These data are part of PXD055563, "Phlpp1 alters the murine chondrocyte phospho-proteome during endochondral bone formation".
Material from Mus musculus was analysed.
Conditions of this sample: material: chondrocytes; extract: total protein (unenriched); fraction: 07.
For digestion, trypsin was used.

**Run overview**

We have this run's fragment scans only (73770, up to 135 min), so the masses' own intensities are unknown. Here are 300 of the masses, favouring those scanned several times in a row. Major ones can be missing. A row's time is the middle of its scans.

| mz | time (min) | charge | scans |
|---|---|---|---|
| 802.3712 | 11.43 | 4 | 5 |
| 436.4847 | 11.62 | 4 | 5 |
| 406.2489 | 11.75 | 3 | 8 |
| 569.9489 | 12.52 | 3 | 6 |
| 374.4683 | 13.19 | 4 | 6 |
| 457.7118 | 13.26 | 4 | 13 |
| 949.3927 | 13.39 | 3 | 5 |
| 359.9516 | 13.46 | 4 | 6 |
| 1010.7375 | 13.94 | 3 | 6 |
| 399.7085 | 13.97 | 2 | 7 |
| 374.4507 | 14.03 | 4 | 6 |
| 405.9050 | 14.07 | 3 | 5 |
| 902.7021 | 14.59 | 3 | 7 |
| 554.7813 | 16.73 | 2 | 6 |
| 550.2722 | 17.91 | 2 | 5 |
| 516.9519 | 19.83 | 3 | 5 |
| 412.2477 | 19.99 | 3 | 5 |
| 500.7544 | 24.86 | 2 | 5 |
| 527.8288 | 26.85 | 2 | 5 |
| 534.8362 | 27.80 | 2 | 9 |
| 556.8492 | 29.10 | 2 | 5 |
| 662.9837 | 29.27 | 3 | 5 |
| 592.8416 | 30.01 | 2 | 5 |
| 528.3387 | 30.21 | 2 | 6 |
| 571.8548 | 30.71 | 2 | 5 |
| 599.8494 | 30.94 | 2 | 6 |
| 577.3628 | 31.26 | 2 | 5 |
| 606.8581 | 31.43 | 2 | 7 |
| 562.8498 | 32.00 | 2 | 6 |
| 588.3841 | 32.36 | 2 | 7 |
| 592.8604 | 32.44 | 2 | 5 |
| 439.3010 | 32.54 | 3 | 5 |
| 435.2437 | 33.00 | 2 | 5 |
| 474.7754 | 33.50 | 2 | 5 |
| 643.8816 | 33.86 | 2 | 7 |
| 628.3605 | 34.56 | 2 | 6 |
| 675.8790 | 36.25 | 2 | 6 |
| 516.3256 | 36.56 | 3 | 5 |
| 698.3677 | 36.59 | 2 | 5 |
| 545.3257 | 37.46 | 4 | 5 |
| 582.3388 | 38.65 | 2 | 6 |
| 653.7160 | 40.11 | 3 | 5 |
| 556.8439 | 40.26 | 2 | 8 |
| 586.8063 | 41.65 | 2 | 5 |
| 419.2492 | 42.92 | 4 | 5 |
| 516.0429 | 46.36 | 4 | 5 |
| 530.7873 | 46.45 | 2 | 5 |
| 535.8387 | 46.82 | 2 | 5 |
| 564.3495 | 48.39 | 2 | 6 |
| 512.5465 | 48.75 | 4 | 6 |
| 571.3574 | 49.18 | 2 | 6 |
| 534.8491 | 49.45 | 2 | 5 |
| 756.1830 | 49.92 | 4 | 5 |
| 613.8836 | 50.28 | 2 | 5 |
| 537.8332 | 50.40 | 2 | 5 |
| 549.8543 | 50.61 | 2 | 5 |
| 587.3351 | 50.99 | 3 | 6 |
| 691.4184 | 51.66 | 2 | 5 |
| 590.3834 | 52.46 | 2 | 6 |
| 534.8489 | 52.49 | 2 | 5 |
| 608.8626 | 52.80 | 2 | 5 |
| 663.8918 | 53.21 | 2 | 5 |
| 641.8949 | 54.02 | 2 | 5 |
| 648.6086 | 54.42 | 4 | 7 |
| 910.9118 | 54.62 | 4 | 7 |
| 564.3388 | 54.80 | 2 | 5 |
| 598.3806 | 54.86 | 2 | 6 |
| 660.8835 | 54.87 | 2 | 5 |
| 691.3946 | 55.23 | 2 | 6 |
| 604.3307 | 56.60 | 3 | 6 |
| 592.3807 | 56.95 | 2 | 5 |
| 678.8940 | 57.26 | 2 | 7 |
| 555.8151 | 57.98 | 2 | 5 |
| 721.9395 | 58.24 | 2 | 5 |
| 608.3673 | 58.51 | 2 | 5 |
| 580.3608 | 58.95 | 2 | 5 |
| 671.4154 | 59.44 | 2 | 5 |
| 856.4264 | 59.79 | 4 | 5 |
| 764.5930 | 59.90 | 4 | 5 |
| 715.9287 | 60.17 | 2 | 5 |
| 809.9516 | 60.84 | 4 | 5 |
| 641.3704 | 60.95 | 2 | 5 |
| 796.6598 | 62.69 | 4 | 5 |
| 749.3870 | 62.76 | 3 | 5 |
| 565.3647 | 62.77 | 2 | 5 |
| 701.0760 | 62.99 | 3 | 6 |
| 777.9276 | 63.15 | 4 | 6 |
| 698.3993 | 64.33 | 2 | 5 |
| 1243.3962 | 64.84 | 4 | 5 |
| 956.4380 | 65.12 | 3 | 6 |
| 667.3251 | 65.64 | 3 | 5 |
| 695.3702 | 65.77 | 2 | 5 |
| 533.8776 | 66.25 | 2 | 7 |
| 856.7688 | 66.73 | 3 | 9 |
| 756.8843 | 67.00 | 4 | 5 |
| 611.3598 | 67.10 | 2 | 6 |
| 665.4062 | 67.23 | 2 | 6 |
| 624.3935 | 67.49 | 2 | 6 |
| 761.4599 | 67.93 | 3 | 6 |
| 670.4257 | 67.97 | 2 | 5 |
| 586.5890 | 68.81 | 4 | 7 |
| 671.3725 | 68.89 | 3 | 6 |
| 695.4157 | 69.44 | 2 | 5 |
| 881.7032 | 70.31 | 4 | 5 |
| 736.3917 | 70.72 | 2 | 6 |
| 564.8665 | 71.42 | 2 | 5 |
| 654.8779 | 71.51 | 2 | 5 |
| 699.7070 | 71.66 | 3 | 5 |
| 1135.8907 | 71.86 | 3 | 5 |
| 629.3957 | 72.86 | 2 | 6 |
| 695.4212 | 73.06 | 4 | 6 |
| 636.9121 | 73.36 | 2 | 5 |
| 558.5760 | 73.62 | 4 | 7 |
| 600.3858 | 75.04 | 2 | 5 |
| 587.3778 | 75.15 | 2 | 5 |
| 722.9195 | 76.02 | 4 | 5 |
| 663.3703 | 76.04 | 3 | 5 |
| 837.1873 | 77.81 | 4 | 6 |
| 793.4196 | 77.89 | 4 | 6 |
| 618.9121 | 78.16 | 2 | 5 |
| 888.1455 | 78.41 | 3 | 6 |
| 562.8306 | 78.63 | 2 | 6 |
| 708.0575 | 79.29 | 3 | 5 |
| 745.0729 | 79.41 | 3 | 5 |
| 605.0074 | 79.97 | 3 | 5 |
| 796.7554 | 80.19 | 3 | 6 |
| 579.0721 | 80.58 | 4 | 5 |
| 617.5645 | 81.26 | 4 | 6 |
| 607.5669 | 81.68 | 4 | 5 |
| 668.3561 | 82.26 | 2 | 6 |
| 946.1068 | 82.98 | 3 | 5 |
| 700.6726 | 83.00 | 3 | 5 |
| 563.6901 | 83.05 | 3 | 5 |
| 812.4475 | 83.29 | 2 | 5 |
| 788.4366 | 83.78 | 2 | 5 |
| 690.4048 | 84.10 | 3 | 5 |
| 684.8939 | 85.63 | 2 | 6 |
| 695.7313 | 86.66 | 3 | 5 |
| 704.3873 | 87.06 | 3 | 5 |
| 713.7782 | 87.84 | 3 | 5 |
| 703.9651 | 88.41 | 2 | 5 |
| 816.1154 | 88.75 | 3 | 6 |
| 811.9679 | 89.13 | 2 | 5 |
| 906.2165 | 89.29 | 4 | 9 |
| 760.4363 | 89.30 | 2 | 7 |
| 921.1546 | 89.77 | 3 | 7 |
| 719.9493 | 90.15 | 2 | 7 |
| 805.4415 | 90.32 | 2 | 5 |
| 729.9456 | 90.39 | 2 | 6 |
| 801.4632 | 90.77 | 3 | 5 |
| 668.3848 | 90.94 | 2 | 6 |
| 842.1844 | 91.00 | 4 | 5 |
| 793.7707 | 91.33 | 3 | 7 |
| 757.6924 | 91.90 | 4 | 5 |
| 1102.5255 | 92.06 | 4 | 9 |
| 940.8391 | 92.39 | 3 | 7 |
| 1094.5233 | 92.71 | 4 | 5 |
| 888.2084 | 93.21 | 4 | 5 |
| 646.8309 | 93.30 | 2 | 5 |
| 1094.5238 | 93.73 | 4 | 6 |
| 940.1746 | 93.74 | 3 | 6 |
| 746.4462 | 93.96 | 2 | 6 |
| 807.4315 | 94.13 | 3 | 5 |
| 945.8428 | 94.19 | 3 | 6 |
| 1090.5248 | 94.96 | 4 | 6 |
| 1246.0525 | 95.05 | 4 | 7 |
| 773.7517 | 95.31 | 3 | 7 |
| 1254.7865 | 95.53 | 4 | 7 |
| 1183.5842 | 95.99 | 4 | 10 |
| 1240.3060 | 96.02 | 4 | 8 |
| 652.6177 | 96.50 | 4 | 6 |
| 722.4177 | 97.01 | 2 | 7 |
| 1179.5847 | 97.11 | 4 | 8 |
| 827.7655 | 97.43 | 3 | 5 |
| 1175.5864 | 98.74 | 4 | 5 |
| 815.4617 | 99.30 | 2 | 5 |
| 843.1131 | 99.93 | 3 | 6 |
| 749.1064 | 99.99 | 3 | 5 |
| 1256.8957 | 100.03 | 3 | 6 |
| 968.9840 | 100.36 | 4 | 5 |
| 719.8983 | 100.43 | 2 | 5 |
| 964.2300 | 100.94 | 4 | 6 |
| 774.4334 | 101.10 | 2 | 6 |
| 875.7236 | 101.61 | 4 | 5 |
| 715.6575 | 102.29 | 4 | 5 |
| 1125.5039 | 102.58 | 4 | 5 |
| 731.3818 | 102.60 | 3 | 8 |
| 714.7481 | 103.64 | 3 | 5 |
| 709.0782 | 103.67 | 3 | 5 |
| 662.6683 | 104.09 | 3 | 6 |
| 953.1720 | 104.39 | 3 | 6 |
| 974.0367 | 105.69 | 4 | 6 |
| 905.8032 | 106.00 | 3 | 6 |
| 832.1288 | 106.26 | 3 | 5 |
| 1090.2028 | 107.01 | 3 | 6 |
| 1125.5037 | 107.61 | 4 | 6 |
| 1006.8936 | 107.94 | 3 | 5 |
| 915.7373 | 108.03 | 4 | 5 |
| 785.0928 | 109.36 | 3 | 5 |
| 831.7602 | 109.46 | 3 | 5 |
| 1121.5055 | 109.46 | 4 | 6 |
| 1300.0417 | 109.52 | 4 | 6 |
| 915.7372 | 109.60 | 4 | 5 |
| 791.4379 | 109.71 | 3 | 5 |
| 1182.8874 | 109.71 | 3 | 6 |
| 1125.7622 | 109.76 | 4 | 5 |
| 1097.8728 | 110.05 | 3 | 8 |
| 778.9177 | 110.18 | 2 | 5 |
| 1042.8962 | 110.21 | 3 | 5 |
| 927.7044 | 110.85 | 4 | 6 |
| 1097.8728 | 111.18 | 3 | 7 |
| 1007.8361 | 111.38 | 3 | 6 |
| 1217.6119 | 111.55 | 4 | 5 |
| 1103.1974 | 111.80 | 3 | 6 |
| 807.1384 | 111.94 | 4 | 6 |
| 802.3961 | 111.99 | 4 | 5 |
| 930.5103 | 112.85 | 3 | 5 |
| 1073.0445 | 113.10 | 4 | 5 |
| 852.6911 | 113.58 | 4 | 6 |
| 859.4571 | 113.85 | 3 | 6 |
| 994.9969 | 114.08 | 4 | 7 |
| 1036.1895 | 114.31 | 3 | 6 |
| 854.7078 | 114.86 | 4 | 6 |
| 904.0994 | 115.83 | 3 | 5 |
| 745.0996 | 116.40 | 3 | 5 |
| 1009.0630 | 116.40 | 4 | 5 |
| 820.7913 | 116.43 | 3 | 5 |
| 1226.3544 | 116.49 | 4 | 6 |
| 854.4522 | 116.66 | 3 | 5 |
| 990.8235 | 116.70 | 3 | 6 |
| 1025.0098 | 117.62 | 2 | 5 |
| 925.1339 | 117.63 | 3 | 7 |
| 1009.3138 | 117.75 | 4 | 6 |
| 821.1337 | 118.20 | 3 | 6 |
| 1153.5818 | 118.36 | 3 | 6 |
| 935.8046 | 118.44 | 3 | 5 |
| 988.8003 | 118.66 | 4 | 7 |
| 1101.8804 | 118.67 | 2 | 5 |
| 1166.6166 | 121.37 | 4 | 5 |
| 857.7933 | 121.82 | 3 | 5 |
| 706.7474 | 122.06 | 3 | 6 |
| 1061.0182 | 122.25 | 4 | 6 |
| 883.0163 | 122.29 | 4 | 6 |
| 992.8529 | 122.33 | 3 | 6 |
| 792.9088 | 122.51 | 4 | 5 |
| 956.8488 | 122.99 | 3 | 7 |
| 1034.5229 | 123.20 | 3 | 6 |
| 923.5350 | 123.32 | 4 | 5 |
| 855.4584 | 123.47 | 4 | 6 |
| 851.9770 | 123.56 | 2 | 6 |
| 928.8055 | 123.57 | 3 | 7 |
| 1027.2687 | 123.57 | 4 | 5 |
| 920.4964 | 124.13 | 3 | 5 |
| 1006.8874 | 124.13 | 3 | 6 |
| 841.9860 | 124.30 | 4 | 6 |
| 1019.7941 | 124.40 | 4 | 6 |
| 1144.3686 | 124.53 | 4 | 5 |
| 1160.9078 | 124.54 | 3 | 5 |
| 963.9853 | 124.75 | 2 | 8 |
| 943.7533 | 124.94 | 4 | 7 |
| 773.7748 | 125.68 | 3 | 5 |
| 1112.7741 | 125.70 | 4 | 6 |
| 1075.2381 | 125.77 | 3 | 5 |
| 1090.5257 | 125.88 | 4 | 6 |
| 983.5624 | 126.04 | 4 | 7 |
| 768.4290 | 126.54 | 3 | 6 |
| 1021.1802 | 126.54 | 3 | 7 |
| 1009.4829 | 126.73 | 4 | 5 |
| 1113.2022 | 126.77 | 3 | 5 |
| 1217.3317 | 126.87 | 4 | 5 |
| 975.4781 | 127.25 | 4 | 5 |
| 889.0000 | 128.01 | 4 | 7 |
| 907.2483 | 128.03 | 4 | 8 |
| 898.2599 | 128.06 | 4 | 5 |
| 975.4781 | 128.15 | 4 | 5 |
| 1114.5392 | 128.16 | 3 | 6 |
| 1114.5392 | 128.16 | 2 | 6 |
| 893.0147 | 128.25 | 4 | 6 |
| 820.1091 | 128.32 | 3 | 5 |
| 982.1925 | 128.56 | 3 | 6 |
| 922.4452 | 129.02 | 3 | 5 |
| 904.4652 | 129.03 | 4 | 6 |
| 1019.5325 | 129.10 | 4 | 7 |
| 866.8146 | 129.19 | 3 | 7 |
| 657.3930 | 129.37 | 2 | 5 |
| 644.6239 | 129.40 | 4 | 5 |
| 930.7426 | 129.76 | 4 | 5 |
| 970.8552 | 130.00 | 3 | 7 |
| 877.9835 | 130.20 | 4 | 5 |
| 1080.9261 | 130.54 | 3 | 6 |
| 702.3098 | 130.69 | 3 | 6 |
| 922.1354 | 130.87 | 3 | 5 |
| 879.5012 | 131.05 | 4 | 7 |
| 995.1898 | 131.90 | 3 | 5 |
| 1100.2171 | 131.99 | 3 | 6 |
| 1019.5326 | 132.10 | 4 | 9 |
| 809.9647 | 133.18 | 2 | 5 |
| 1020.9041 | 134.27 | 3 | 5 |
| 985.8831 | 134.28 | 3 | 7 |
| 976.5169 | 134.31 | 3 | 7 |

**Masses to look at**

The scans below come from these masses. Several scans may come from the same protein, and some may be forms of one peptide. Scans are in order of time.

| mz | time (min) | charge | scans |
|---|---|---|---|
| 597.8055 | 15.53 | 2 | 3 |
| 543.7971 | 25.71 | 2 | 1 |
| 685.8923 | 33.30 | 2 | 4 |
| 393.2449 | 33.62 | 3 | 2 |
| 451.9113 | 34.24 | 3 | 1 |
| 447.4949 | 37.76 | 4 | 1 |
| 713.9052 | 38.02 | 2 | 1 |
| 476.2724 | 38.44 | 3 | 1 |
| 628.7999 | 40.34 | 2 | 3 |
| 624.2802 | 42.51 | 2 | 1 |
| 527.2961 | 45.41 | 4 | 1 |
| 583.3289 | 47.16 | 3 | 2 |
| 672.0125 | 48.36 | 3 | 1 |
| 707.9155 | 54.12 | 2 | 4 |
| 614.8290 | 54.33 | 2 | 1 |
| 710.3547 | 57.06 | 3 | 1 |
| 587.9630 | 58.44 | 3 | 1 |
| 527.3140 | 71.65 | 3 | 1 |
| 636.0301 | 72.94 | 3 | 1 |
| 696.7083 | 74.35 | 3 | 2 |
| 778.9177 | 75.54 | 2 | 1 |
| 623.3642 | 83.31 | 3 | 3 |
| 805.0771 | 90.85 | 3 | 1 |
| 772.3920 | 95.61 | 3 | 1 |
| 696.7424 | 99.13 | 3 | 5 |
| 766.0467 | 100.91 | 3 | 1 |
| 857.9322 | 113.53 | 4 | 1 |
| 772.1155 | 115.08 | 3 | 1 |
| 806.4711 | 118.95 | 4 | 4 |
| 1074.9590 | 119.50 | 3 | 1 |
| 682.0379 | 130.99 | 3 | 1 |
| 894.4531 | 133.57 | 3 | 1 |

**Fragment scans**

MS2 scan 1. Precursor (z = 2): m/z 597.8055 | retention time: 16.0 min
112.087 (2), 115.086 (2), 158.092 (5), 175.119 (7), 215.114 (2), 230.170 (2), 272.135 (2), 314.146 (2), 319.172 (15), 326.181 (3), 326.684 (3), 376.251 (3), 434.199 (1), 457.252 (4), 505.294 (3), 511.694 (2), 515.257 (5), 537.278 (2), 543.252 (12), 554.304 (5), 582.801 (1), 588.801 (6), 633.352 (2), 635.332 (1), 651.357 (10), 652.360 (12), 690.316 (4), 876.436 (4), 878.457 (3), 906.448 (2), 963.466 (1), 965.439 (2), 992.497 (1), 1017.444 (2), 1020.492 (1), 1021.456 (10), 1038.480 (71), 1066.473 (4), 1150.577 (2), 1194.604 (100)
Top candidate: (tmtpro)-AEQQDSGR
Reliability: confident
Peak labels:
imm. R-NH3	112.087
y1-NH3+	158.092
y1+	175.119
y2-NH3+	215.114
y3+	319.172
b1+	376.251
y4+	434.199
b2+	505.294
precursor-H2O++	588.801
b3+	633.352
y6+	690.316
b5+	876.436
b6+	963.466
a7+	992.497
b7+	1020.492
precursor+	1194.604

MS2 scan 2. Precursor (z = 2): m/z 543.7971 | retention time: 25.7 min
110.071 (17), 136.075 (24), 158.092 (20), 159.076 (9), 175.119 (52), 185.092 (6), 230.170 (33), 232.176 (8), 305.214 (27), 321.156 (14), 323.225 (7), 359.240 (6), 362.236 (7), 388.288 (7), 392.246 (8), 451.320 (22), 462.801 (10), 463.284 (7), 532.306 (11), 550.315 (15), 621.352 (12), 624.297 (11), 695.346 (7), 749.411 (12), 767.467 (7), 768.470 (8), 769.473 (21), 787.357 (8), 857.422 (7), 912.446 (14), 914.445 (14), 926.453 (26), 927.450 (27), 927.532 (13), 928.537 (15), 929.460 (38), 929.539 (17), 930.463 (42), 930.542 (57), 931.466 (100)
Top candidate: (tmtpro)-SASAQYR
Reliability: confident
Peak labels:
imm. Y	136.075
y1-NH3+	158.092
y1+	175.119
intact tag	305.214
y2-NH3+	321.156
b1+	392.246
b2+	463.284
b3-H2O+	532.306
b3+	550.315
b4+	621.352
y6+	695.346
b5+	749.411

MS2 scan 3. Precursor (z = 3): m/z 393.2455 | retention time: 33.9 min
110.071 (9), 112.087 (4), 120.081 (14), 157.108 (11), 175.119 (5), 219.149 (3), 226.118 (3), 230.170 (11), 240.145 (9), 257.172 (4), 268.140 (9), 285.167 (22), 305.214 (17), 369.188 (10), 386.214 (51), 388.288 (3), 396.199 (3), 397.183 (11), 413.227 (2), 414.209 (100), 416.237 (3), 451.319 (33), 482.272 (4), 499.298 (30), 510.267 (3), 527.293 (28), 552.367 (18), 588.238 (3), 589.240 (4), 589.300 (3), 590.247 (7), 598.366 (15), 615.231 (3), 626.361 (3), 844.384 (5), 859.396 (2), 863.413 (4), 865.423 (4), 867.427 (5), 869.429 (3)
Top candidate: RQELVTK(tmtpro)
Reliability: confident
Peak labels:
imm. R-NH3	112.087
a2+	257.172
b2-NH3+	268.140
b2+	285.167
intact tag	305.214
a3+	386.214
b3-H2O+	396.199
b3-NH3+	397.183
b3+	414.209
y1+	451.319
a4+	499.298
b4-NH3+	510.267
b4+	527.293
y2+	552.367
a5+	598.366
b5+	626.361

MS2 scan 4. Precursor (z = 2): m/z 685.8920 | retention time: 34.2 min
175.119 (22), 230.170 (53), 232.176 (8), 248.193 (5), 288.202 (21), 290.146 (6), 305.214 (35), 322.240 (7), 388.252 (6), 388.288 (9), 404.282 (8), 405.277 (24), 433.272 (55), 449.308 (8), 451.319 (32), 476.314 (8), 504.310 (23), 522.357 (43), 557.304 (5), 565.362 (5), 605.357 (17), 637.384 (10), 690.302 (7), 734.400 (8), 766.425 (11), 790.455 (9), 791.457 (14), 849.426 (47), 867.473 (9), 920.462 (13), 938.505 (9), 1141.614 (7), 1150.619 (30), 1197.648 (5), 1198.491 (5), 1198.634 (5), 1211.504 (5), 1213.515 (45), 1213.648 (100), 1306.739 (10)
Top candidate: (tmtpro)-QATEN(deam)AK(tmtpro)
Reliability: confident
Peak labels:
intact tag	305.214
a1+	405.277
b1+	433.272
y1+	451.319
a2+	476.314
b2+	504.310
y2+	522.357
b3+	605.357
y3+	637.384
b4+	734.400
y4+	766.425
b5+	849.426
y5+	867.473
b6+	920.462
y6+	938.505

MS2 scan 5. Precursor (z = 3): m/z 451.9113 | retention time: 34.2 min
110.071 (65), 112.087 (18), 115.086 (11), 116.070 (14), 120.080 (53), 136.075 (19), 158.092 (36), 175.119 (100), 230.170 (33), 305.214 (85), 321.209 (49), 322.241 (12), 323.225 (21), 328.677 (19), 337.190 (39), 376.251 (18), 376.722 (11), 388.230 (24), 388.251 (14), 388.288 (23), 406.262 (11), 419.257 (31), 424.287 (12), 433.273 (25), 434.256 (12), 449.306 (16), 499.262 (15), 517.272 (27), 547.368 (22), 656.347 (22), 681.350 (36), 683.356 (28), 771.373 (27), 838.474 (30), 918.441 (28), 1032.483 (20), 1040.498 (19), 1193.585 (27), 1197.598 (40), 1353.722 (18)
Top candidate: (tmtpro)-NFDRENVR
Reliability: confident
Peak labels:
imm. R-NH3	112.087
imm. F	120.080
y1-NH3+	158.092
y1+	175.119
intact tag	305.214
y5-NH3++	328.677
y5++	337.190
y3+	388.230
b1+	419.257
y4-H2O+	499.262
y4+	517.272
y5-NH3+	656.347
b3+	681.350
y6-NH3+	771.373
y7-NH3+	918.441
precursor+	1353.722

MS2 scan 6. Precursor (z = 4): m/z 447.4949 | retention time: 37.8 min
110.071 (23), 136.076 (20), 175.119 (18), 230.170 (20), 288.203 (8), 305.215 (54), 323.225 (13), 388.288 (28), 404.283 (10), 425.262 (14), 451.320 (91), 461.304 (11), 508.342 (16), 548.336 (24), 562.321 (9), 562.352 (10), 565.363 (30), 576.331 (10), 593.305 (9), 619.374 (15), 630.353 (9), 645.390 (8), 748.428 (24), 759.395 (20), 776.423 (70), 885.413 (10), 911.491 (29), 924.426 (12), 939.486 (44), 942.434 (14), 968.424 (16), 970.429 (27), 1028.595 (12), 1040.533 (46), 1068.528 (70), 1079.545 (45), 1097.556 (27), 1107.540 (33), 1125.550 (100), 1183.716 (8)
Top candidate: (tmtpro)-GREEYEGPNK(tmtpro)
Reliability: confident
Peak labels:
imm. Y	136.076
intact tag	305.215
y1+	451.320
y2-NH3+	548.336
y2+	565.363
b3-NH3+	630.353
y3-NH3+	645.390
a4+	748.428
b4-NH3+	759.395
b4+	776.423
a5+	911.491
b5+	939.486
a6+	1040.533
b6+	1068.528
a7+	1097.556
b7-H2O+	1107.540
b7+	1125.550

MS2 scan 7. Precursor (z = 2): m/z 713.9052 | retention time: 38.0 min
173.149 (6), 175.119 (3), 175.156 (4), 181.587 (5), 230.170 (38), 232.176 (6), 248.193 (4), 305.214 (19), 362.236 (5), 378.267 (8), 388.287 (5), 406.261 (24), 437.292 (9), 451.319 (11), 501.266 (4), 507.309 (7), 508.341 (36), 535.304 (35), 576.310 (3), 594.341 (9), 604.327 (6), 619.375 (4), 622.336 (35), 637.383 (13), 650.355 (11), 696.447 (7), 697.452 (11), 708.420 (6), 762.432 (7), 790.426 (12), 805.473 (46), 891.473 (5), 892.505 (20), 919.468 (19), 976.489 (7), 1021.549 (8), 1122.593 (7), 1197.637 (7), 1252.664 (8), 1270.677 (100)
Top candidate: (tmtpro)-TESPAEGK(tmtpro)
Reliability: confident
Peak labels:
intact tag	305.214
a1+	378.267
b1+	406.261
y1+	451.319
a2+	507.309
y2+	508.341
b2+	535.304
a3+	594.341
b3-H2O+	604.327
y3-H2O+	619.375
b3+	622.336
y3+	637.383
y4+	708.420
a5+	762.432
b5+	790.426
y5+	805.473
a6+	891.473
y6+	892.505
b6+	919.468
b7+	976.489
y7+	1021.549

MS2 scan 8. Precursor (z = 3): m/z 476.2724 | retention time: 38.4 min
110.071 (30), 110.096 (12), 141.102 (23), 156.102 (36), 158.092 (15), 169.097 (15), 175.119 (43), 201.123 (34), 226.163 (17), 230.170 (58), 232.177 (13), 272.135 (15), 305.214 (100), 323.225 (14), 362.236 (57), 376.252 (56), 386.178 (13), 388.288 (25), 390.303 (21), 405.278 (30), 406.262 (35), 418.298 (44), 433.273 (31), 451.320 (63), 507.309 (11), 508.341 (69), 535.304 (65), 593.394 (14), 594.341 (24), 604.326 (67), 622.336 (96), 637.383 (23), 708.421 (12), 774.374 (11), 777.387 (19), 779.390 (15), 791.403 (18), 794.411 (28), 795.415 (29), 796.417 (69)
The same neutral mass as scan 7, at another charge and at about the same time. The peaks in common include scan 7's b1+, b2+, b3+, y1+, y2+, y3+ and y4+.
Top candidate: (tmtpro)-TESPAEGK(tmtpro)
Reliability: confident
Peak labels:
y1++	226.163
intact tag	305.214
b1+	406.262
y1+	451.320
a2+	507.309
y2+	508.341
b2+	535.304
a3+	594.341
b3-H2O+	604.326
b3+	622.336
y3+	637.383
y4+	708.421

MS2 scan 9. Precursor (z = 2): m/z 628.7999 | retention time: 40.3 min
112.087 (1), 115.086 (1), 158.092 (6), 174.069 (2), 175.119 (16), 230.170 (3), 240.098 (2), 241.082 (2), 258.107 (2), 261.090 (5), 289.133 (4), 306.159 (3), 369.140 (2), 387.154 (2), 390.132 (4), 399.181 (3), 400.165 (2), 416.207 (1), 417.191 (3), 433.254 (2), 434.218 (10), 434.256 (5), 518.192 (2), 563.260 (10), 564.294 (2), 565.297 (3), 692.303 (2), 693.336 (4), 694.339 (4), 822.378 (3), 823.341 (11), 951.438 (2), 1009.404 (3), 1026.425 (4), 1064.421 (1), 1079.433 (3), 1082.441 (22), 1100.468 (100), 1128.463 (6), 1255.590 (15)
Top candidate: (tmtpro)-EMEEQMR
Reliability: confident
Peak labels:
imm. R-NH3	112.087
y1-NH3+	158.092
y1+	175.119
y2-NH3+	289.133
y2+	306.159
internal MEE	390.132
y3-H2O+	416.207
y3-NH3+	417.191
y3+	434.218
b1+	434.256
internal MEEQ	518.192
y4+	563.260
b2+	565.297
y5+	692.303
b3+	694.339
y6+	823.341
b5+	951.438

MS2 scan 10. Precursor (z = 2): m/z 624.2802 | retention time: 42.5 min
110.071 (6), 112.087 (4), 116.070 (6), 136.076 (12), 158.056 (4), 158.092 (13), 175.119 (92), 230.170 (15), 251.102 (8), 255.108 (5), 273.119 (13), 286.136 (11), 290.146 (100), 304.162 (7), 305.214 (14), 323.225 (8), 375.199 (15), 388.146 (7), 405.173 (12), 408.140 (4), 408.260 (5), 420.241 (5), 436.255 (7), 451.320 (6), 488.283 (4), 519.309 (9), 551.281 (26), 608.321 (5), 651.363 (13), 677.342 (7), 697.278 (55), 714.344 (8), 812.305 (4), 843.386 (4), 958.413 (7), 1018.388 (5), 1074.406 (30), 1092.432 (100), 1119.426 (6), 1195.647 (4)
Top candidate: (tmtpro)-MDYEDDR
Reliability: confident
Peak labels:
imm. R-NH3	112.087
imm. Y	136.076
y1-NH3+	158.092
y1+	175.119
y2-NH3+	273.119
y2+	290.146
intact tag	305.214
y3-NH3+	388.146
y3+	405.173
internal DYE	408.140
a1+	408.260
b1+	436.255
b2+	551.281
y5+	697.278
b3+	714.344
y6+	812.305
b4+	843.386
b5+	958.413

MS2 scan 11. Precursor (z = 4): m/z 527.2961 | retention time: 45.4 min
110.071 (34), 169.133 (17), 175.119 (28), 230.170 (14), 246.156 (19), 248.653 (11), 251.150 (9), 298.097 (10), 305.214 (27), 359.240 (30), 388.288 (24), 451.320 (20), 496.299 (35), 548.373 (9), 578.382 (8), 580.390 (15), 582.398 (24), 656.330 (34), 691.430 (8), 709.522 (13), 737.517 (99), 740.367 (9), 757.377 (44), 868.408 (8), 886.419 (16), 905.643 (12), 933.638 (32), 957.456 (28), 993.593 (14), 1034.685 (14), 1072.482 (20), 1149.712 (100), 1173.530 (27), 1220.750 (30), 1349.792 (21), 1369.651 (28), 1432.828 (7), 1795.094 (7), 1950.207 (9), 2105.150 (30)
Top candidate: (tmtpro)-K(tmtpro)PVTDAETC(cam)HLAR
Reliability: likely
Peak labels:
imm. H	110.071
y1+	175.119
y2+	246.156
y4++	248.653
internal HL	251.150
internal C(cam)H	298.097
intact tag	305.214
y3+	359.240
y4+	496.299
y5+	656.330
a1+	709.522
b1+	737.517
y6+	757.377
y7-H2O+	868.408
y7+	886.419
a3+	905.643
b3+	933.638
y8+	957.456
b4+	1034.685
y9+	1072.482
b5+	1149.712
y10+	1173.530
b6+	1220.750
b7+	1349.792
y12+	1369.651
b8-H2O+	1432.828

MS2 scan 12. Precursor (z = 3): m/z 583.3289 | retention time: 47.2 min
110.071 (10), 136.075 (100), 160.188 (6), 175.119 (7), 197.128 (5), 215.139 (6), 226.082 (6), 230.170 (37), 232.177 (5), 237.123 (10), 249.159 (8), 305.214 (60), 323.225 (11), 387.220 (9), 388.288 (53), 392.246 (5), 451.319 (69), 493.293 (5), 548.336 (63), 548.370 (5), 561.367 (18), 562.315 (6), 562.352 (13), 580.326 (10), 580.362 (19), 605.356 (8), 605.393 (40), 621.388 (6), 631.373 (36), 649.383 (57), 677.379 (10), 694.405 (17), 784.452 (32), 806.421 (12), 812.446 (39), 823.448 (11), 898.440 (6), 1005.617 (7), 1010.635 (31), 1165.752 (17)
Top candidate: K(tmtpro)DTYLENEK(tmtpro)
Reliability: probable
Peak labels:
imm. Y	136.075
intact tag	305.214
y1+	451.319
b2+	548.336
y2-H2O+	562.352
y2+	580.362
a3+	621.388
b3-H2O+	631.373
b3+	649.383
y3-NH3+	677.379
y3+	694.405
a4+	784.452
y4-NH3+	806.421
b4+	812.446
y4+	823.448

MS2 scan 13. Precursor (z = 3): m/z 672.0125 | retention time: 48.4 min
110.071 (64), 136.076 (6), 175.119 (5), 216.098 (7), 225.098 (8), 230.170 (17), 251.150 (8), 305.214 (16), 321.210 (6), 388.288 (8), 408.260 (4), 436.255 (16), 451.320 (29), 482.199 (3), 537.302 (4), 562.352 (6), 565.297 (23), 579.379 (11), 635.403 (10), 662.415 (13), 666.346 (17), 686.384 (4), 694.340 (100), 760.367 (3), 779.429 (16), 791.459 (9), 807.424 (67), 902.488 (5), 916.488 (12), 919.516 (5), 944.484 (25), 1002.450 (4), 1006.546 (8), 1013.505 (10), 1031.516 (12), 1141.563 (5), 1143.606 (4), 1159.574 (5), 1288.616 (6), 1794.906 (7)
Top candidate: (tmtpro)-MEELHSQEM(ox)QK(tmtpro)
Reliability: confident
Peak labels:
imm. H	110.071
internal SQ	216.098
internal HS	225.098
internal LH	251.150
intact tag	305.214
a1+	408.260
b1+	436.255
y1+	451.320
internal HSQE	482.199
a2+	537.302
y2-NH3+	562.352
b2+	565.297
y2+	579.379
y3-CH4SO+	662.415
b3+	694.340
a4+	779.429
y4-CH4SO+	791.459
b4+	807.424
a5+	916.488
y5-CH4SO+	919.516
b5+	944.484
y6-CH4SO+	1006.546
b6-H2O+	1013.505
b6+	1031.516
b7-H2O+	1141.563
y7-CH4SO+	1143.606
b7+	1159.574
b8+	1288.616

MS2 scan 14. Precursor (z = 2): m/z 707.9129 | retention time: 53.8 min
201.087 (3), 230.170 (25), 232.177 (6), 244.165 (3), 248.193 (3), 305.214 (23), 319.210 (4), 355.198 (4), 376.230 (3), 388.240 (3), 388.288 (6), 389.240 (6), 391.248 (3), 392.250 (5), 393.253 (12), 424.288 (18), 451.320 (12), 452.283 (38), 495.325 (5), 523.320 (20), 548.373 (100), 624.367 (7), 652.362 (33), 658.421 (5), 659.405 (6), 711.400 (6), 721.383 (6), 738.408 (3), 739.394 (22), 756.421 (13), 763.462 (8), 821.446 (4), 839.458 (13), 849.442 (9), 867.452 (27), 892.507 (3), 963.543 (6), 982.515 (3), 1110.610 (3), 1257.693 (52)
Top candidate: (tmtpro)-FAESQPK(tmtpro)
Reliability: confident
Peak labels:
internal AE	201.087
intact tag	305.214
a1+	424.288
y1+	451.320
b1+	452.283
a2+	495.325
b2+	523.320
y2+	548.373
a3+	624.367
b3+	652.362
y3-H2O+	658.421
y3-NH3+	659.405
a4+	711.400
b4-H2O+	721.383
b4+	739.394
y4+	763.462
a5+	839.458
b5-H2O+	849.442
b5+	867.452
y5+	892.507
y6+	963.543

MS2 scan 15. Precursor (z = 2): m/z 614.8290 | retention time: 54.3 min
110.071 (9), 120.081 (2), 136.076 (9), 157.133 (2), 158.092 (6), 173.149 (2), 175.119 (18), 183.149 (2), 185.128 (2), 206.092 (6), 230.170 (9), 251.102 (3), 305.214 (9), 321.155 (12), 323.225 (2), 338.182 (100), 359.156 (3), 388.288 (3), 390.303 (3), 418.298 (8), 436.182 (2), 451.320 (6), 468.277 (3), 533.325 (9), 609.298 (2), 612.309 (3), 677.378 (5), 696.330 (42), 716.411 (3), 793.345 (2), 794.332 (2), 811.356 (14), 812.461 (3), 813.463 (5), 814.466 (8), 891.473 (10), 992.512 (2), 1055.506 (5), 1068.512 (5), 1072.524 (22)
Top candidate: (tmtpro)-LN(deam)SGVDYR
Reliability: confident
Peak labels:
imm. Y	136.076
y1-NH3+	158.092
y1+	175.119
intact tag	305.214
y2-NH3+	321.155
y2+	338.182
internal N(deam)SGV	359.156
a1+	390.303
b1+	418.298
y3-NH3+	436.182
b2+	533.325
y5+	609.298
b4+	677.378
y6+	696.330
y7-H2O+	793.345
y7-NH3+	794.332
y7+	811.356
b6+	891.473

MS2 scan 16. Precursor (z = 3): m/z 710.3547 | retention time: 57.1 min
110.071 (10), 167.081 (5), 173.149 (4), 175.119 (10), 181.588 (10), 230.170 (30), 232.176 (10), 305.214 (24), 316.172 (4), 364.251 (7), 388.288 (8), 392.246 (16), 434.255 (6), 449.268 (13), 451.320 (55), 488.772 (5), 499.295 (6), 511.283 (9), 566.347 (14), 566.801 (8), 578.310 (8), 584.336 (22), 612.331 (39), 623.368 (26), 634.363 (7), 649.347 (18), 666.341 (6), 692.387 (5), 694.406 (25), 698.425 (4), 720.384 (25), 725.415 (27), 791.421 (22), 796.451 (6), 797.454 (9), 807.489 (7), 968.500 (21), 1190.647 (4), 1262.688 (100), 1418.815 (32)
Top candidate: (tmtpro)-GDTAAALEDDNEGDK(tmtpro)
Reliability: confident
Peak labels:
intact tag	305.214
a2+	449.268
y1+	451.320
y2+	566.347
b3+	578.310
y3+	623.368
b4+	649.347
a5+	692.387
b5+	720.384
b6+	791.421
Probable second peptide in the scan: (tmtpro)-SGYLAGDK(tmtpro) (2+), giving b3+ 612.331, y4+ 694.406, b4+ 725.415, b5+ 796.451, y5+ 807.489, b7+ 968.500

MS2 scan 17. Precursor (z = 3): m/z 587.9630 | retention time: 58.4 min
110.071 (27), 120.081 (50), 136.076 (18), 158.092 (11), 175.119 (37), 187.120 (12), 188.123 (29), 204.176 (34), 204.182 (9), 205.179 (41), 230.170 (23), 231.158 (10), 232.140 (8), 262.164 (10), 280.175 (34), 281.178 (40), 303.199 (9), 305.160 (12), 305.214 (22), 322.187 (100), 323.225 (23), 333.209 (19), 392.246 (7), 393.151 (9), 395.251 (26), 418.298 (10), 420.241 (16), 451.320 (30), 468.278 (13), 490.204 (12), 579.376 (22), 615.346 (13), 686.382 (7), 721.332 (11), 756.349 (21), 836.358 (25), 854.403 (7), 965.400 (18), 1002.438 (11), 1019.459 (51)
Top candidate: (tmtpro)-DDGEDEFAGAK(tmtpro)
Reliability: confident
Peak labels:
imm. F	120.081
intact tag	305.214
a1+	392.246
b1+	420.241
y1+	451.320
y3+	579.376
b4+	721.332
b5+	836.358
b6+	965.400

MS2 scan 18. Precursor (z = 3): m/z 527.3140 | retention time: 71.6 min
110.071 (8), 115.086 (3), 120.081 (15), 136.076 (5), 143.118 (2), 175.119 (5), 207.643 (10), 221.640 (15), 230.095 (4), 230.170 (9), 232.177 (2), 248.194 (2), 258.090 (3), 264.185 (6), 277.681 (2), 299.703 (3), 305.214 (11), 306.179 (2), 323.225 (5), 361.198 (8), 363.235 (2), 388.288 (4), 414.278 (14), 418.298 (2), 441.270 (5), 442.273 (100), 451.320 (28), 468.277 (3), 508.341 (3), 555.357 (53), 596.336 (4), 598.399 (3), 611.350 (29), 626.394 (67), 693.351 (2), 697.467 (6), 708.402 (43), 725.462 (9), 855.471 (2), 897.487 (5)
Top candidate: (tmtpro)-HIAVFPC(cam)K(tmtpro)
Reliability: confident
Peak labels:
imm. H	110.071
imm. F	120.081
b1++	221.640
internal PC(cam)-CO	230.095
internal PC(cam)	258.090
intact tag	305.214
y2++	306.179
b4++	363.235
a1+	414.278
b1+	442.273
y1+	451.320
b2+	555.357
a3+	598.399
y2+	611.350
b3+	626.394
a4+	697.467
y3+	708.402
b4+	725.462
y4+	855.471

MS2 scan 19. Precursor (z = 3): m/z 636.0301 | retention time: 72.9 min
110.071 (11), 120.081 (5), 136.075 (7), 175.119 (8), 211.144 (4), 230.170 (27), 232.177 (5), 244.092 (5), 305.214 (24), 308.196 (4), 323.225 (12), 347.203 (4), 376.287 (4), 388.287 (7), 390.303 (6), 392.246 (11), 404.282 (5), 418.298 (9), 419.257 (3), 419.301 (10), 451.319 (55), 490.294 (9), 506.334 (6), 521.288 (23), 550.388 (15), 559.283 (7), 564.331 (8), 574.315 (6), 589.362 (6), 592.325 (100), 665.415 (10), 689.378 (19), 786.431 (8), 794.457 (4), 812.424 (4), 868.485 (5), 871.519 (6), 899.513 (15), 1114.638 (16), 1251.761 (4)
Top candidate: (tmtpro)-SEAPPLVNEDVK(tmtpro)
Reliability: confident
Peak labels:
internal PL	211.144
internal NE	244.092
intact tag	305.214
internal PPL	308.196
b1+	392.246
y1+	451.319
b2+	521.288
y2+	550.388
a3+	564.331
b3-H2O+	574.315
b3+	592.325
y3+	665.415
b4+	689.378
b5+	786.431
y4+	794.457
a6+	871.519
b6+	899.513

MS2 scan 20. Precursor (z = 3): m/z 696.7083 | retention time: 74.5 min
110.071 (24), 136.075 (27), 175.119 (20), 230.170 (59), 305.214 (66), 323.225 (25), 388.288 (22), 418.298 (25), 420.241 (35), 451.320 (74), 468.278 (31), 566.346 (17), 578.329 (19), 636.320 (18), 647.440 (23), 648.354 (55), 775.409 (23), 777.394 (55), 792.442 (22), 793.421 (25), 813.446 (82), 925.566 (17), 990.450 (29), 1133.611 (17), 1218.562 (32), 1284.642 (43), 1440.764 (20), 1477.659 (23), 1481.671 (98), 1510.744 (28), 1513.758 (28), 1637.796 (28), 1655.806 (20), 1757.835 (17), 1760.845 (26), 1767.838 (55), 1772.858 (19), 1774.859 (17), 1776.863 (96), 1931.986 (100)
Top candidate: (tmtpro)-DLDELSRYPEDK(tmtpro)
Reliability: confident
Peak labels:
imm. Y	136.075
intact tag	305.214
b1+	420.241
y1+	451.320
y2+	566.346
b3+	648.354
y4-NH3+	775.409
b4+	777.394
y4+	792.442
b7+	1133.611
y9+	1440.764
b11+	1637.796

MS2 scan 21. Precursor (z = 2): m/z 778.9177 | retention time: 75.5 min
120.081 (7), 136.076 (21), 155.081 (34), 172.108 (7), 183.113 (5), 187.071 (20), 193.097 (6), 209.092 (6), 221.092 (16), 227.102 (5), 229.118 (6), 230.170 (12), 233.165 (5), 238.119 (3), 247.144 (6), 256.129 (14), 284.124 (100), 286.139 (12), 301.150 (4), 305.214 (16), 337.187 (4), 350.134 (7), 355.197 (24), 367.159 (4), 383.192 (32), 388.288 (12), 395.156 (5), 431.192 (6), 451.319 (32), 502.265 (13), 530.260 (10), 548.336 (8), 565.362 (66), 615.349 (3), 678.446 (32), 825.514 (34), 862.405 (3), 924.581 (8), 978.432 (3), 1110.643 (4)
Top candidate: YGEPGEVFINK(tmtpro)
Reliability: confident
Peak labels:
imm. F	120.081
imm. Y	136.076
a2+	193.097
b2+	221.092
internal GEP	284.124
internal GEV	286.139
intact tag	305.214
b3+	350.134
internal PGEV	383.192
y1+	451.319
internal PGEVF	530.260
y2-NH3+	548.336
y2+	565.362
y3+	678.446
y4+	825.514
y5+	924.581
y7+	1110.643

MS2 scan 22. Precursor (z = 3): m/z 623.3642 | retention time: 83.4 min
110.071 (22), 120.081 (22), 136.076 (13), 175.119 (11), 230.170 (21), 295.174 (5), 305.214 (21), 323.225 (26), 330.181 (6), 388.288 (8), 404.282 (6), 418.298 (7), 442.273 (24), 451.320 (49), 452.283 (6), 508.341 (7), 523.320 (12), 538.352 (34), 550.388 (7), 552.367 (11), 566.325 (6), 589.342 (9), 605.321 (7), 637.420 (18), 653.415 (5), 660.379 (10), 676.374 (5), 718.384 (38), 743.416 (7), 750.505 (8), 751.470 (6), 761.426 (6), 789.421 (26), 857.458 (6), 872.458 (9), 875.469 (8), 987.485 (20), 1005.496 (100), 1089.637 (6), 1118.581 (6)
Top candidate: (tmtpro)-HFEATDILVSK(tmtpro)
Reliability: confident
Peak labels:
imm. H	110.071
imm. F	120.081
b2++	295.174
intact tag	305.214
b1+	442.273
y1+	451.320
y2+	538.352
b2+	589.342
y3+	637.420
b3+	718.384
y4+	750.505
a4+	761.426
b4+	789.421
b5-H2O+	872.458
b6-H2O+	987.485
b6+	1005.496
b7+	1118.581

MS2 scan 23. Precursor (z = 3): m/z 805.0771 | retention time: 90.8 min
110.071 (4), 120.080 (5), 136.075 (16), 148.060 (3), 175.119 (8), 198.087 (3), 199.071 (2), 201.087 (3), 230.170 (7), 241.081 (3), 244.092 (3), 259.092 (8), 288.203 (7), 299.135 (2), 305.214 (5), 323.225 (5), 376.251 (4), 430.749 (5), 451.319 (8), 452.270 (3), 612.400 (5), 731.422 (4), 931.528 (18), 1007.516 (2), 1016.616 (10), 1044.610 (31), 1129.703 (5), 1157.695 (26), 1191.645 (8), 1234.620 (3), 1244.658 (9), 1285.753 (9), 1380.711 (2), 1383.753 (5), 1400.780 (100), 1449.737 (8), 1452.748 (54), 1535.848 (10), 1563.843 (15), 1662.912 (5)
Top candidate: (tmtpro)-RAEAQALLQDYVSTQSAEE
Reliability: confident
Peak labels:
imm. Y	136.075
y1+	148.060
internal AE	201.087
internal QD	244.092
y2-H2O+	259.092
intact tag	305.214
b5++	430.749
b6+	931.528
a7+	1016.616
b7+	1044.610
a8+	1129.703
b8+	1157.695
b9+	1285.753
b10-NH3+	1383.753
b10+	1400.780
a11+	1535.848
b11+	1563.843
b12+	1662.912

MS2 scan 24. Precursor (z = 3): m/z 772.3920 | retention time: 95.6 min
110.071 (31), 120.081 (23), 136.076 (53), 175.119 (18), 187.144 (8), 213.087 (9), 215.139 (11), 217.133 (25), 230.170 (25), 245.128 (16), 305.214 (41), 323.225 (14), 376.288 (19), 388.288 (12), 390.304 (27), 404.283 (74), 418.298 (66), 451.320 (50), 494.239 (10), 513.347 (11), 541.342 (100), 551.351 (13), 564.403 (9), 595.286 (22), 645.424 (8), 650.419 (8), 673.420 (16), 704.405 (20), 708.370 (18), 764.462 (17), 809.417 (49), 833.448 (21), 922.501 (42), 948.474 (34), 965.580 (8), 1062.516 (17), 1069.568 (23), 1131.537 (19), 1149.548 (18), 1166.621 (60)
Top candidate: (tmtpro)-VHYEN(deam)NSPFLTITSMTR
Reliability: probable
Next best: (tmtpro)-VHYENN(deam)SPFLTITSMTR (unlikely)
Peak labels (best match):
imm. H	110.071
imm. F	120.081
imm. Y	136.076
y1+	175.119
internal LT-CO	187.144
internal LT	215.139
internal PF-CO	217.133
internal PF	245.128
intact tag	305.214
a1+	376.288
b1+	404.283
y4+	494.239
a2+	513.347
b2+	541.342
y5+	595.286
b3+	704.405
y6+	708.370
y7+	809.417
b4+	833.448
y8+	922.501
b5+	948.474
b6+	1062.516
y9+	1069.568
b7-H2O+	1131.537
b7+	1149.548
y10+	1166.621

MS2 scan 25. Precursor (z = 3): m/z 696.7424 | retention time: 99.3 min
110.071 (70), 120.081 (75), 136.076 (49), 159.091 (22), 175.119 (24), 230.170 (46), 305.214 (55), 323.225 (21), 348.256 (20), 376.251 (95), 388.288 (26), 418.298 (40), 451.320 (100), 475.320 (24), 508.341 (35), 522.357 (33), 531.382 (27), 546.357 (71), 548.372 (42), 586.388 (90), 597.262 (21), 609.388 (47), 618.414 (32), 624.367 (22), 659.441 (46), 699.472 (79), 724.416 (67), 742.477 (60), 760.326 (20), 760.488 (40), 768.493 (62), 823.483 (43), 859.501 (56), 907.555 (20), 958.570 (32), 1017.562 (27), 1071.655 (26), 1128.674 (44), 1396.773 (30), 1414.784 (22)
Top candidate: (tmtpro)-APIIC(cam)VLGHVDTGK(tmtpro)
Reliability: confident
Peak labels:
imm. H	110.071
intact tag	305.214
a1+	348.256
b1+	376.251
y1+	451.320
y2+	508.341
b3+	586.388
y3+	609.388
b9-H2O++	624.367
b4+	699.472
y4+	724.416
y5+	823.483
b5+	859.501
b6+	958.570
y7+	1017.562
b7+	1071.655
b8+	1128.674

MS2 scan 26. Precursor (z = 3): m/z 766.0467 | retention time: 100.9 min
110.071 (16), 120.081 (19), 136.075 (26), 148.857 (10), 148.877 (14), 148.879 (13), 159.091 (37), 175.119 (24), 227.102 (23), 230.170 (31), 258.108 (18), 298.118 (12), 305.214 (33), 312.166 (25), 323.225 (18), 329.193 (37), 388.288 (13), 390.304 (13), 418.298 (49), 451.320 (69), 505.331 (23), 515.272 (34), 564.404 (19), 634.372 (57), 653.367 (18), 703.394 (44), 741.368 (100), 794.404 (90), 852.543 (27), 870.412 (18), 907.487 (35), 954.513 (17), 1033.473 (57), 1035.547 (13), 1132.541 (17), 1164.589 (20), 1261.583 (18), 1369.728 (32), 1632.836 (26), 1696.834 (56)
Top candidate: (tmtpro)-LSEC(cam)LQEVYEPEWPGR
Reliability: confident
Peak labels:
imm. Y	136.075
imm. W	159.091
y1+	175.119
internal EP	227.102
internal QE	258.108
intact tag	305.214
y3-NH3+	312.166
y3+	329.193
a1+	390.304
b1+	418.298
b2+	505.331
y4+	515.272
b3+	634.372
y6+	741.368
b4+	794.404
y7+	870.412
b5+	907.487
y8+	1033.473
b6+	1035.547
y9+	1132.541
b7+	1164.589
y10+	1261.583

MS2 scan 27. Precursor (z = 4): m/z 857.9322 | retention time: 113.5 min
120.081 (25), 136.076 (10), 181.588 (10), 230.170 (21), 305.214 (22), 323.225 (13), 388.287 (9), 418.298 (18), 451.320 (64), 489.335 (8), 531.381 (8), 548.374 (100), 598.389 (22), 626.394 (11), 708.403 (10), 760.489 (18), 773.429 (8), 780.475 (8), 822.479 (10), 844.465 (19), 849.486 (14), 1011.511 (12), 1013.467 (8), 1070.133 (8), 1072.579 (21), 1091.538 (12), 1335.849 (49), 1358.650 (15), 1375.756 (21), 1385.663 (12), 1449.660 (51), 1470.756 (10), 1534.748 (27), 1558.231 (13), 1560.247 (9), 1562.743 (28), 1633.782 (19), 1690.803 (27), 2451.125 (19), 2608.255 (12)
Top candidate: (tmtpro)-AIHM(ox)ALDC(cam)C(cam)GIAGPLEQFISDTC(cam)PK(tmtpro)
Reliability: confident
Peak labels:
imm. F	120.081
intact tag	305.214
y1+	451.320
b2+	489.335
y2+	548.374
b3+	626.394
y3+	708.403
b4+	773.429
b5+	844.465
y6+	1011.511
b7+	1072.579
b10-CH4SO+	1385.663
b10+	1449.660
a11+	1534.748
b11+	1562.743
b12+	1633.782
b13+	1690.803

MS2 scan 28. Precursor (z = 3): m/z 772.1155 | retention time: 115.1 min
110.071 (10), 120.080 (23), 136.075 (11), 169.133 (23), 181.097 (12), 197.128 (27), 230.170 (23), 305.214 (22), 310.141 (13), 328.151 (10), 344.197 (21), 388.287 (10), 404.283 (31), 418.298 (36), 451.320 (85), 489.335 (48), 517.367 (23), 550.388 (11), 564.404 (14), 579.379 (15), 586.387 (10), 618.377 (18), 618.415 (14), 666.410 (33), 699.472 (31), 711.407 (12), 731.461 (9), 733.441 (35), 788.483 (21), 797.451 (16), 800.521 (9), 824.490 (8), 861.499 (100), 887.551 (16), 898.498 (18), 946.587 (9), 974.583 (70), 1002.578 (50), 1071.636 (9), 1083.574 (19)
Top candidate: (tmtpro)-VITDQIPVFVTMSQK(tmtpro)
Reliability: confident
Peak labels:
imm. F	120.080
internal PV-CO	169.133
internal PV	197.128
intact tag	305.214
internal PVF	344.197
b1+	404.283
y1+	451.320
b2+	517.367
y2+	579.379
b3+	618.415
y3+	666.410
b4+	733.441
y4+	797.451
b5+	861.499
y5+	898.498
a6+	946.587
b6+	974.583
b7+	1071.636

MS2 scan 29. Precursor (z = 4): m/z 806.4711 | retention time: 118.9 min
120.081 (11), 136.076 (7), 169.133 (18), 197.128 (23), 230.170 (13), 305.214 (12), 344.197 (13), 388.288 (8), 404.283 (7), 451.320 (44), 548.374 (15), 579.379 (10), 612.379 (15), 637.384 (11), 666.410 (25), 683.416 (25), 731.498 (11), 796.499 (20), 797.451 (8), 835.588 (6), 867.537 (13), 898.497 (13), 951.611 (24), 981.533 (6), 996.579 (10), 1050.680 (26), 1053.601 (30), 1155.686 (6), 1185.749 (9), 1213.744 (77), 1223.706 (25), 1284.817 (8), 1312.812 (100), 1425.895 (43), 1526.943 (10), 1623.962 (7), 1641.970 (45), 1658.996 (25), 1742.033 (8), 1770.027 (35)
Compared with scan 28, this peptide measures about 908.53 Da heavier. Shared peaks include scan 28's b1+, y1+, y2+, y3+, y4+ and y5+. Shifted by that mass: scan 28's b2+ to 1425.895 (b7+ here), b3+ to 1526.943 (b8+ here), b4+ to 1641.970 (b9+ here), b5+ to 1770.027 (b10+ here).
Top candidate: (tmtpro)-VK(tmtpro)DVYVITDQIPVFVTMSQK(tmtpro)
Reliability: confident
Peak labels:
imm. F	120.081
imm. Y	136.076
internal PV-CO	169.133
internal PV	197.128
intact tag	305.214
internal PVF	344.197
b1+	404.283
y1+	451.320
y2+	579.379
y3+	666.410
y4+	797.451
y5+	898.497
b3+	951.611
b4+	1050.680
a5+	1185.749
b5+	1213.744
a6+	1284.817
b6+	1312.812
b7+	1425.895
b8+	1526.943
b9-H2O+	1623.962
b9+	1641.970
a10+	1742.033
b10+	1770.027

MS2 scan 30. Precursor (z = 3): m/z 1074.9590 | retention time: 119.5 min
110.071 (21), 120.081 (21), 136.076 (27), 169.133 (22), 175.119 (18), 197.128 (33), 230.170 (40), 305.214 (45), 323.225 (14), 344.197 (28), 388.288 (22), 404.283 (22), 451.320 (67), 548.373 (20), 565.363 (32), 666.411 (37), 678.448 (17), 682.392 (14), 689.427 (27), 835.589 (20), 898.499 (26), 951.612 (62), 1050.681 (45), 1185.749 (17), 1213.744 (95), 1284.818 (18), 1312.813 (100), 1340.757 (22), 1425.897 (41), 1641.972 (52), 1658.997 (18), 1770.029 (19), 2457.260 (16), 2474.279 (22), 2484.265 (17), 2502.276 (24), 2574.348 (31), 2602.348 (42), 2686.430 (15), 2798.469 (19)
The same neutral mass as scan 29, in a different charge state. Recurring here: that scan's b5+, b6+, b7+, b9+, b10+, y1+, y3+ and y5+.
Top candidate: (tmtpro)-VK(tmtpro)DVYVITDQIPVFVTMSQK(tmtpro)
Reliability: confident
Peak labels:
imm. F	120.081
imm. Y	136.076
internal PV-CO	169.133
internal PV	197.128
intact tag	305.214
internal PVF	344.197
b1+	404.283
y1+	451.320
y3+	666.411
y5+	898.499
b3+	951.612
b4+	1050.681
a5+	1185.749
b5+	1213.744
a6+	1284.818
b6+	1312.813
y9+	1340.757
b7+	1425.897
b9+	1641.972
b10+	1770.029

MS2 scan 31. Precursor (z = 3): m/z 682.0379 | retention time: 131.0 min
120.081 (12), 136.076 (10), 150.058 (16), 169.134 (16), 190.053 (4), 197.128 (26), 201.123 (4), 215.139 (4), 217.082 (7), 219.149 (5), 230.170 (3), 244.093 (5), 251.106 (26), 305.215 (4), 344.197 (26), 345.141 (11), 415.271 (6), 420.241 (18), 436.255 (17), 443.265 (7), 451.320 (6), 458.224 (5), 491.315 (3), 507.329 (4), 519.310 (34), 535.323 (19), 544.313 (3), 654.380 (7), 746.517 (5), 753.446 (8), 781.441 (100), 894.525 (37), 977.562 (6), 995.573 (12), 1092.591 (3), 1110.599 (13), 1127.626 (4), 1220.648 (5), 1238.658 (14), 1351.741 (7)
Top candidate: (tmtpro)-DVYVITDQIPVFVTM
Reliability: confident
Peak labels:
imm. F	120.081
imm. Y	136.076
y1+	150.058
internal PV-CO	169.134
internal PV	197.128
internal VT	201.123
internal IT	215.139
internal TD	217.082
internal DQ	244.093
y2+	251.106
intact tag	305.215
internal PVF	344.197
internal TDQ	345.141
b1+	420.241
internal PVFV	443.265
internal ITDQ	458.224
a2+	491.315
b2+	519.310
internal PVFVT	544.313
a3+	654.380
a4+	753.446
b4+	781.441
b5+	894.525
b6-H2O+	977.562
b6+	995.573
b7-H2O+	1092.591
b7+	1110.599
b8-H2O+	1220.648
b8+	1238.658
b9+	1351.741

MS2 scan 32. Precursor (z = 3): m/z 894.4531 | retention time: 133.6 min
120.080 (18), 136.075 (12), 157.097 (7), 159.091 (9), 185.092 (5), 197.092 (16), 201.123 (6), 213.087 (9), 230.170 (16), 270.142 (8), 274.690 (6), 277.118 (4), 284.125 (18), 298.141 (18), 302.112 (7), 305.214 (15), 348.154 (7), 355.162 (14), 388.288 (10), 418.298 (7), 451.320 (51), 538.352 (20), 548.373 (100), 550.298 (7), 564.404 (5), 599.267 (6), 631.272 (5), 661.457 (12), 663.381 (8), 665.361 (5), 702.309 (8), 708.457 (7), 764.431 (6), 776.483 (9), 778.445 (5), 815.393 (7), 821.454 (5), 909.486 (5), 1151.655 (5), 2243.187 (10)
Top candidate: (ac)-ATTPDAAFEALMNGVTSWDLPK(tmtpro)
Reliability: possible
Peak labels:
imm. F	120.080
internal GV	157.097
imm. W	159.091
internal PD-CO	185.092
b2-H2O+	197.092
internal VT	201.123
internal PD	213.087
y2++	274.690
internal FE	277.118
internal PDA	284.125
b3-H2O+	298.141
internal WD	302.112
intact tag	305.214
internal AFE	348.154
internal PDAA	355.162
y1+	451.320
y2+	548.373
b6+	599.267
internal PDAAFE	631.272
y3+	661.457
y4+	776.483

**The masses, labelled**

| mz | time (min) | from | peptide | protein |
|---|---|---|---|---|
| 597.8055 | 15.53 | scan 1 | (tmtpro)-AEQQDSGR | Ccar2 |
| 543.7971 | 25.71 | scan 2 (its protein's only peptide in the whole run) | (tmtpro)-SASAQYR | Ncapd3 (rests on one peptide) |
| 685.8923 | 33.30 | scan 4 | (tmtpro)-QATEN(deam)AK(tmtpro) | Eef1g |
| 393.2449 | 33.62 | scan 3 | RQELVTK(tmtpro) | Rpn1 |
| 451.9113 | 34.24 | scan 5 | (tmtpro)-NFDRENVR | Eif5b |
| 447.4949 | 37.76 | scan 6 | (tmtpro)-GREEYEGPNK(tmtpro) | Sfpq |
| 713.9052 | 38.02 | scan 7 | (tmtpro)-TESPAEGK(tmtpro) | Matr3 |
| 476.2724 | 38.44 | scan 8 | (tmtpro)-TESPAEGK(tmtpro) | Matr3 |
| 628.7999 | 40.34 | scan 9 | (tmtpro)-EMEEQMR | Sfpq |
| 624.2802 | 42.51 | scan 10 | (tmtpro)-MDYEDDR | Matr3 |
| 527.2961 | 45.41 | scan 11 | (tmtpro)-K(tmtpro)PVTDAETC(cam)HLAR (uncertain) | - |
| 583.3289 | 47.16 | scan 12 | K(tmtpro)DTYLENEK(tmtpro) | Rpn1 |
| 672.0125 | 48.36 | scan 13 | (tmtpro)-MEELHSQEM(ox)QK(tmtpro) | Sfpq |
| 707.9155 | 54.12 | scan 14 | (tmtpro)-FAESQPK(tmtpro) | Eef1g |
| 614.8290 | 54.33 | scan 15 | (tmtpro)-LN(deam)SGVDYR | Lsm6 |
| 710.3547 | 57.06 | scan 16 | (tmtpro)-GDTAAALEDDNEGDK(tmtpro) | Eif5b |
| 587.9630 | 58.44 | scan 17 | (tmtpro)-DDGEDEFAGAK(tmtpro) | Ccar2 |
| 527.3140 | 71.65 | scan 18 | (tmtpro)-HIAVFPC(cam)K(tmtpro) | Eif5b |
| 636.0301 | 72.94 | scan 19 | (tmtpro)-SEAPPLVNEDVK(tmtpro) | Rpn1 |
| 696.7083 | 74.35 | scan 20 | (tmtpro)-DLDELSRYPEDK(tmtpro) | Matr3 |
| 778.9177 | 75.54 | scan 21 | YGEPGEVFINK(tmtpro) | Sfpq |
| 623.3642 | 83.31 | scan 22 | (tmtpro)-HFEATDILVSK(tmtpro) | Eif5b |
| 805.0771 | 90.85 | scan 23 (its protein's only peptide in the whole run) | (tmtpro)-RAEAQALLQDYVSTQSAEE | Aarsd1 (rests on one peptide) |
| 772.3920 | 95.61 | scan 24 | (tmtpro)-VHYEN(deam)NSPFLTITSMTR (site uncertain) | Rpn1 |
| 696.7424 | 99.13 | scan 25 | (tmtpro)-APIIC(cam)VLGHVDTGK(tmtpro) | Eif5b |
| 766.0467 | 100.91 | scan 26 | (tmtpro)-LSEC(cam)LQEVYEPEWPGR | Bin1 |
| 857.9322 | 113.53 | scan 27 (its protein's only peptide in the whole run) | (tmtpro)-AIHM(ox)ALDC(cam)C(cam)GIAGPLEQFISDTC(cam)PK(tmtpro) | Cd9 (rests on one peptide) |
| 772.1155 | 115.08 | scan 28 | (tmtpro)-VITDQIPVFVTMSQK(tmtpro) | Gpnmb |
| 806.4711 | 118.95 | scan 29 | (tmtpro)-VK(tmtpro)DVYVITDQIPVFVTMSQK(tmtpro) | Gpnmb |
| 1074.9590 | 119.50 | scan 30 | (tmtpro)-VK(tmtpro)DVYVITDQIPVFVTMSQK(tmtpro) | Gpnmb |
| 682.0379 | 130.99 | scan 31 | (tmtpro)-DVYVITDQIPVFVTM | Gpnmb |
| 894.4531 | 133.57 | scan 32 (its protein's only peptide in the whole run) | (ac)-ATTPDAAFEALMNGVTSWDLPK(tmtpro) (uncertain) | Tcaf2, if the peptide is right (rests on one peptide) |

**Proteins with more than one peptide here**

- Scans 1 and 17: 2 peptides of Cell cycle and apoptosis regulator protein 2 (Ccar2, Q8VDP4). These scans cover residues 656-666 and 818-825 of its 922 residues.
- Scans 3, 12, 19 and 24: 4 peptides of Dolichyl-diphosphooligosaccharide--protein glycosyltransferase subunit 1 (Rpn1, Q91YQ5). These scans cover residues 27-38, 217-233, 580-588 and 594-600 of its 608 residues.
- Scans 4 and 14: 2 peptides of Elongation factor 1-gamma (Eef1g, Q9D8N0). These scans cover residues 126-132 and 221-227 of its 437 residues.
- Scans 5, 16, 18, 22 and 25: 5 peptides of Eukaryotic translation initiation factor 5B (Eif5b, Q05D44). These scans cover residues 298-312, 627-640, 683-690, 1082-1089 and 1171-1181 of its 1216 residues.
- Scans 6, 9, 13 and 21: 4 peptides of Splicing factor, proline- and glutamine-rich (Sfpq, Q8VIJ6). These scans cover residues 312-322, 541-551, 576-582 and 686-695 of its 699 residues.
- Scans 7, 8, 10 and 20: 3 peptides of Matrin-3 (Matr3, Q8K310). These scans cover residues 121-132, 217-223 and 617-624 of its 846 residues.
- Scans 28, 29, 30 and 31: 3 peptides of Transmembrane glycoprotein NMB (Gpnmb, Q99P91). These scans cover residues 226-245 of its 574 residues.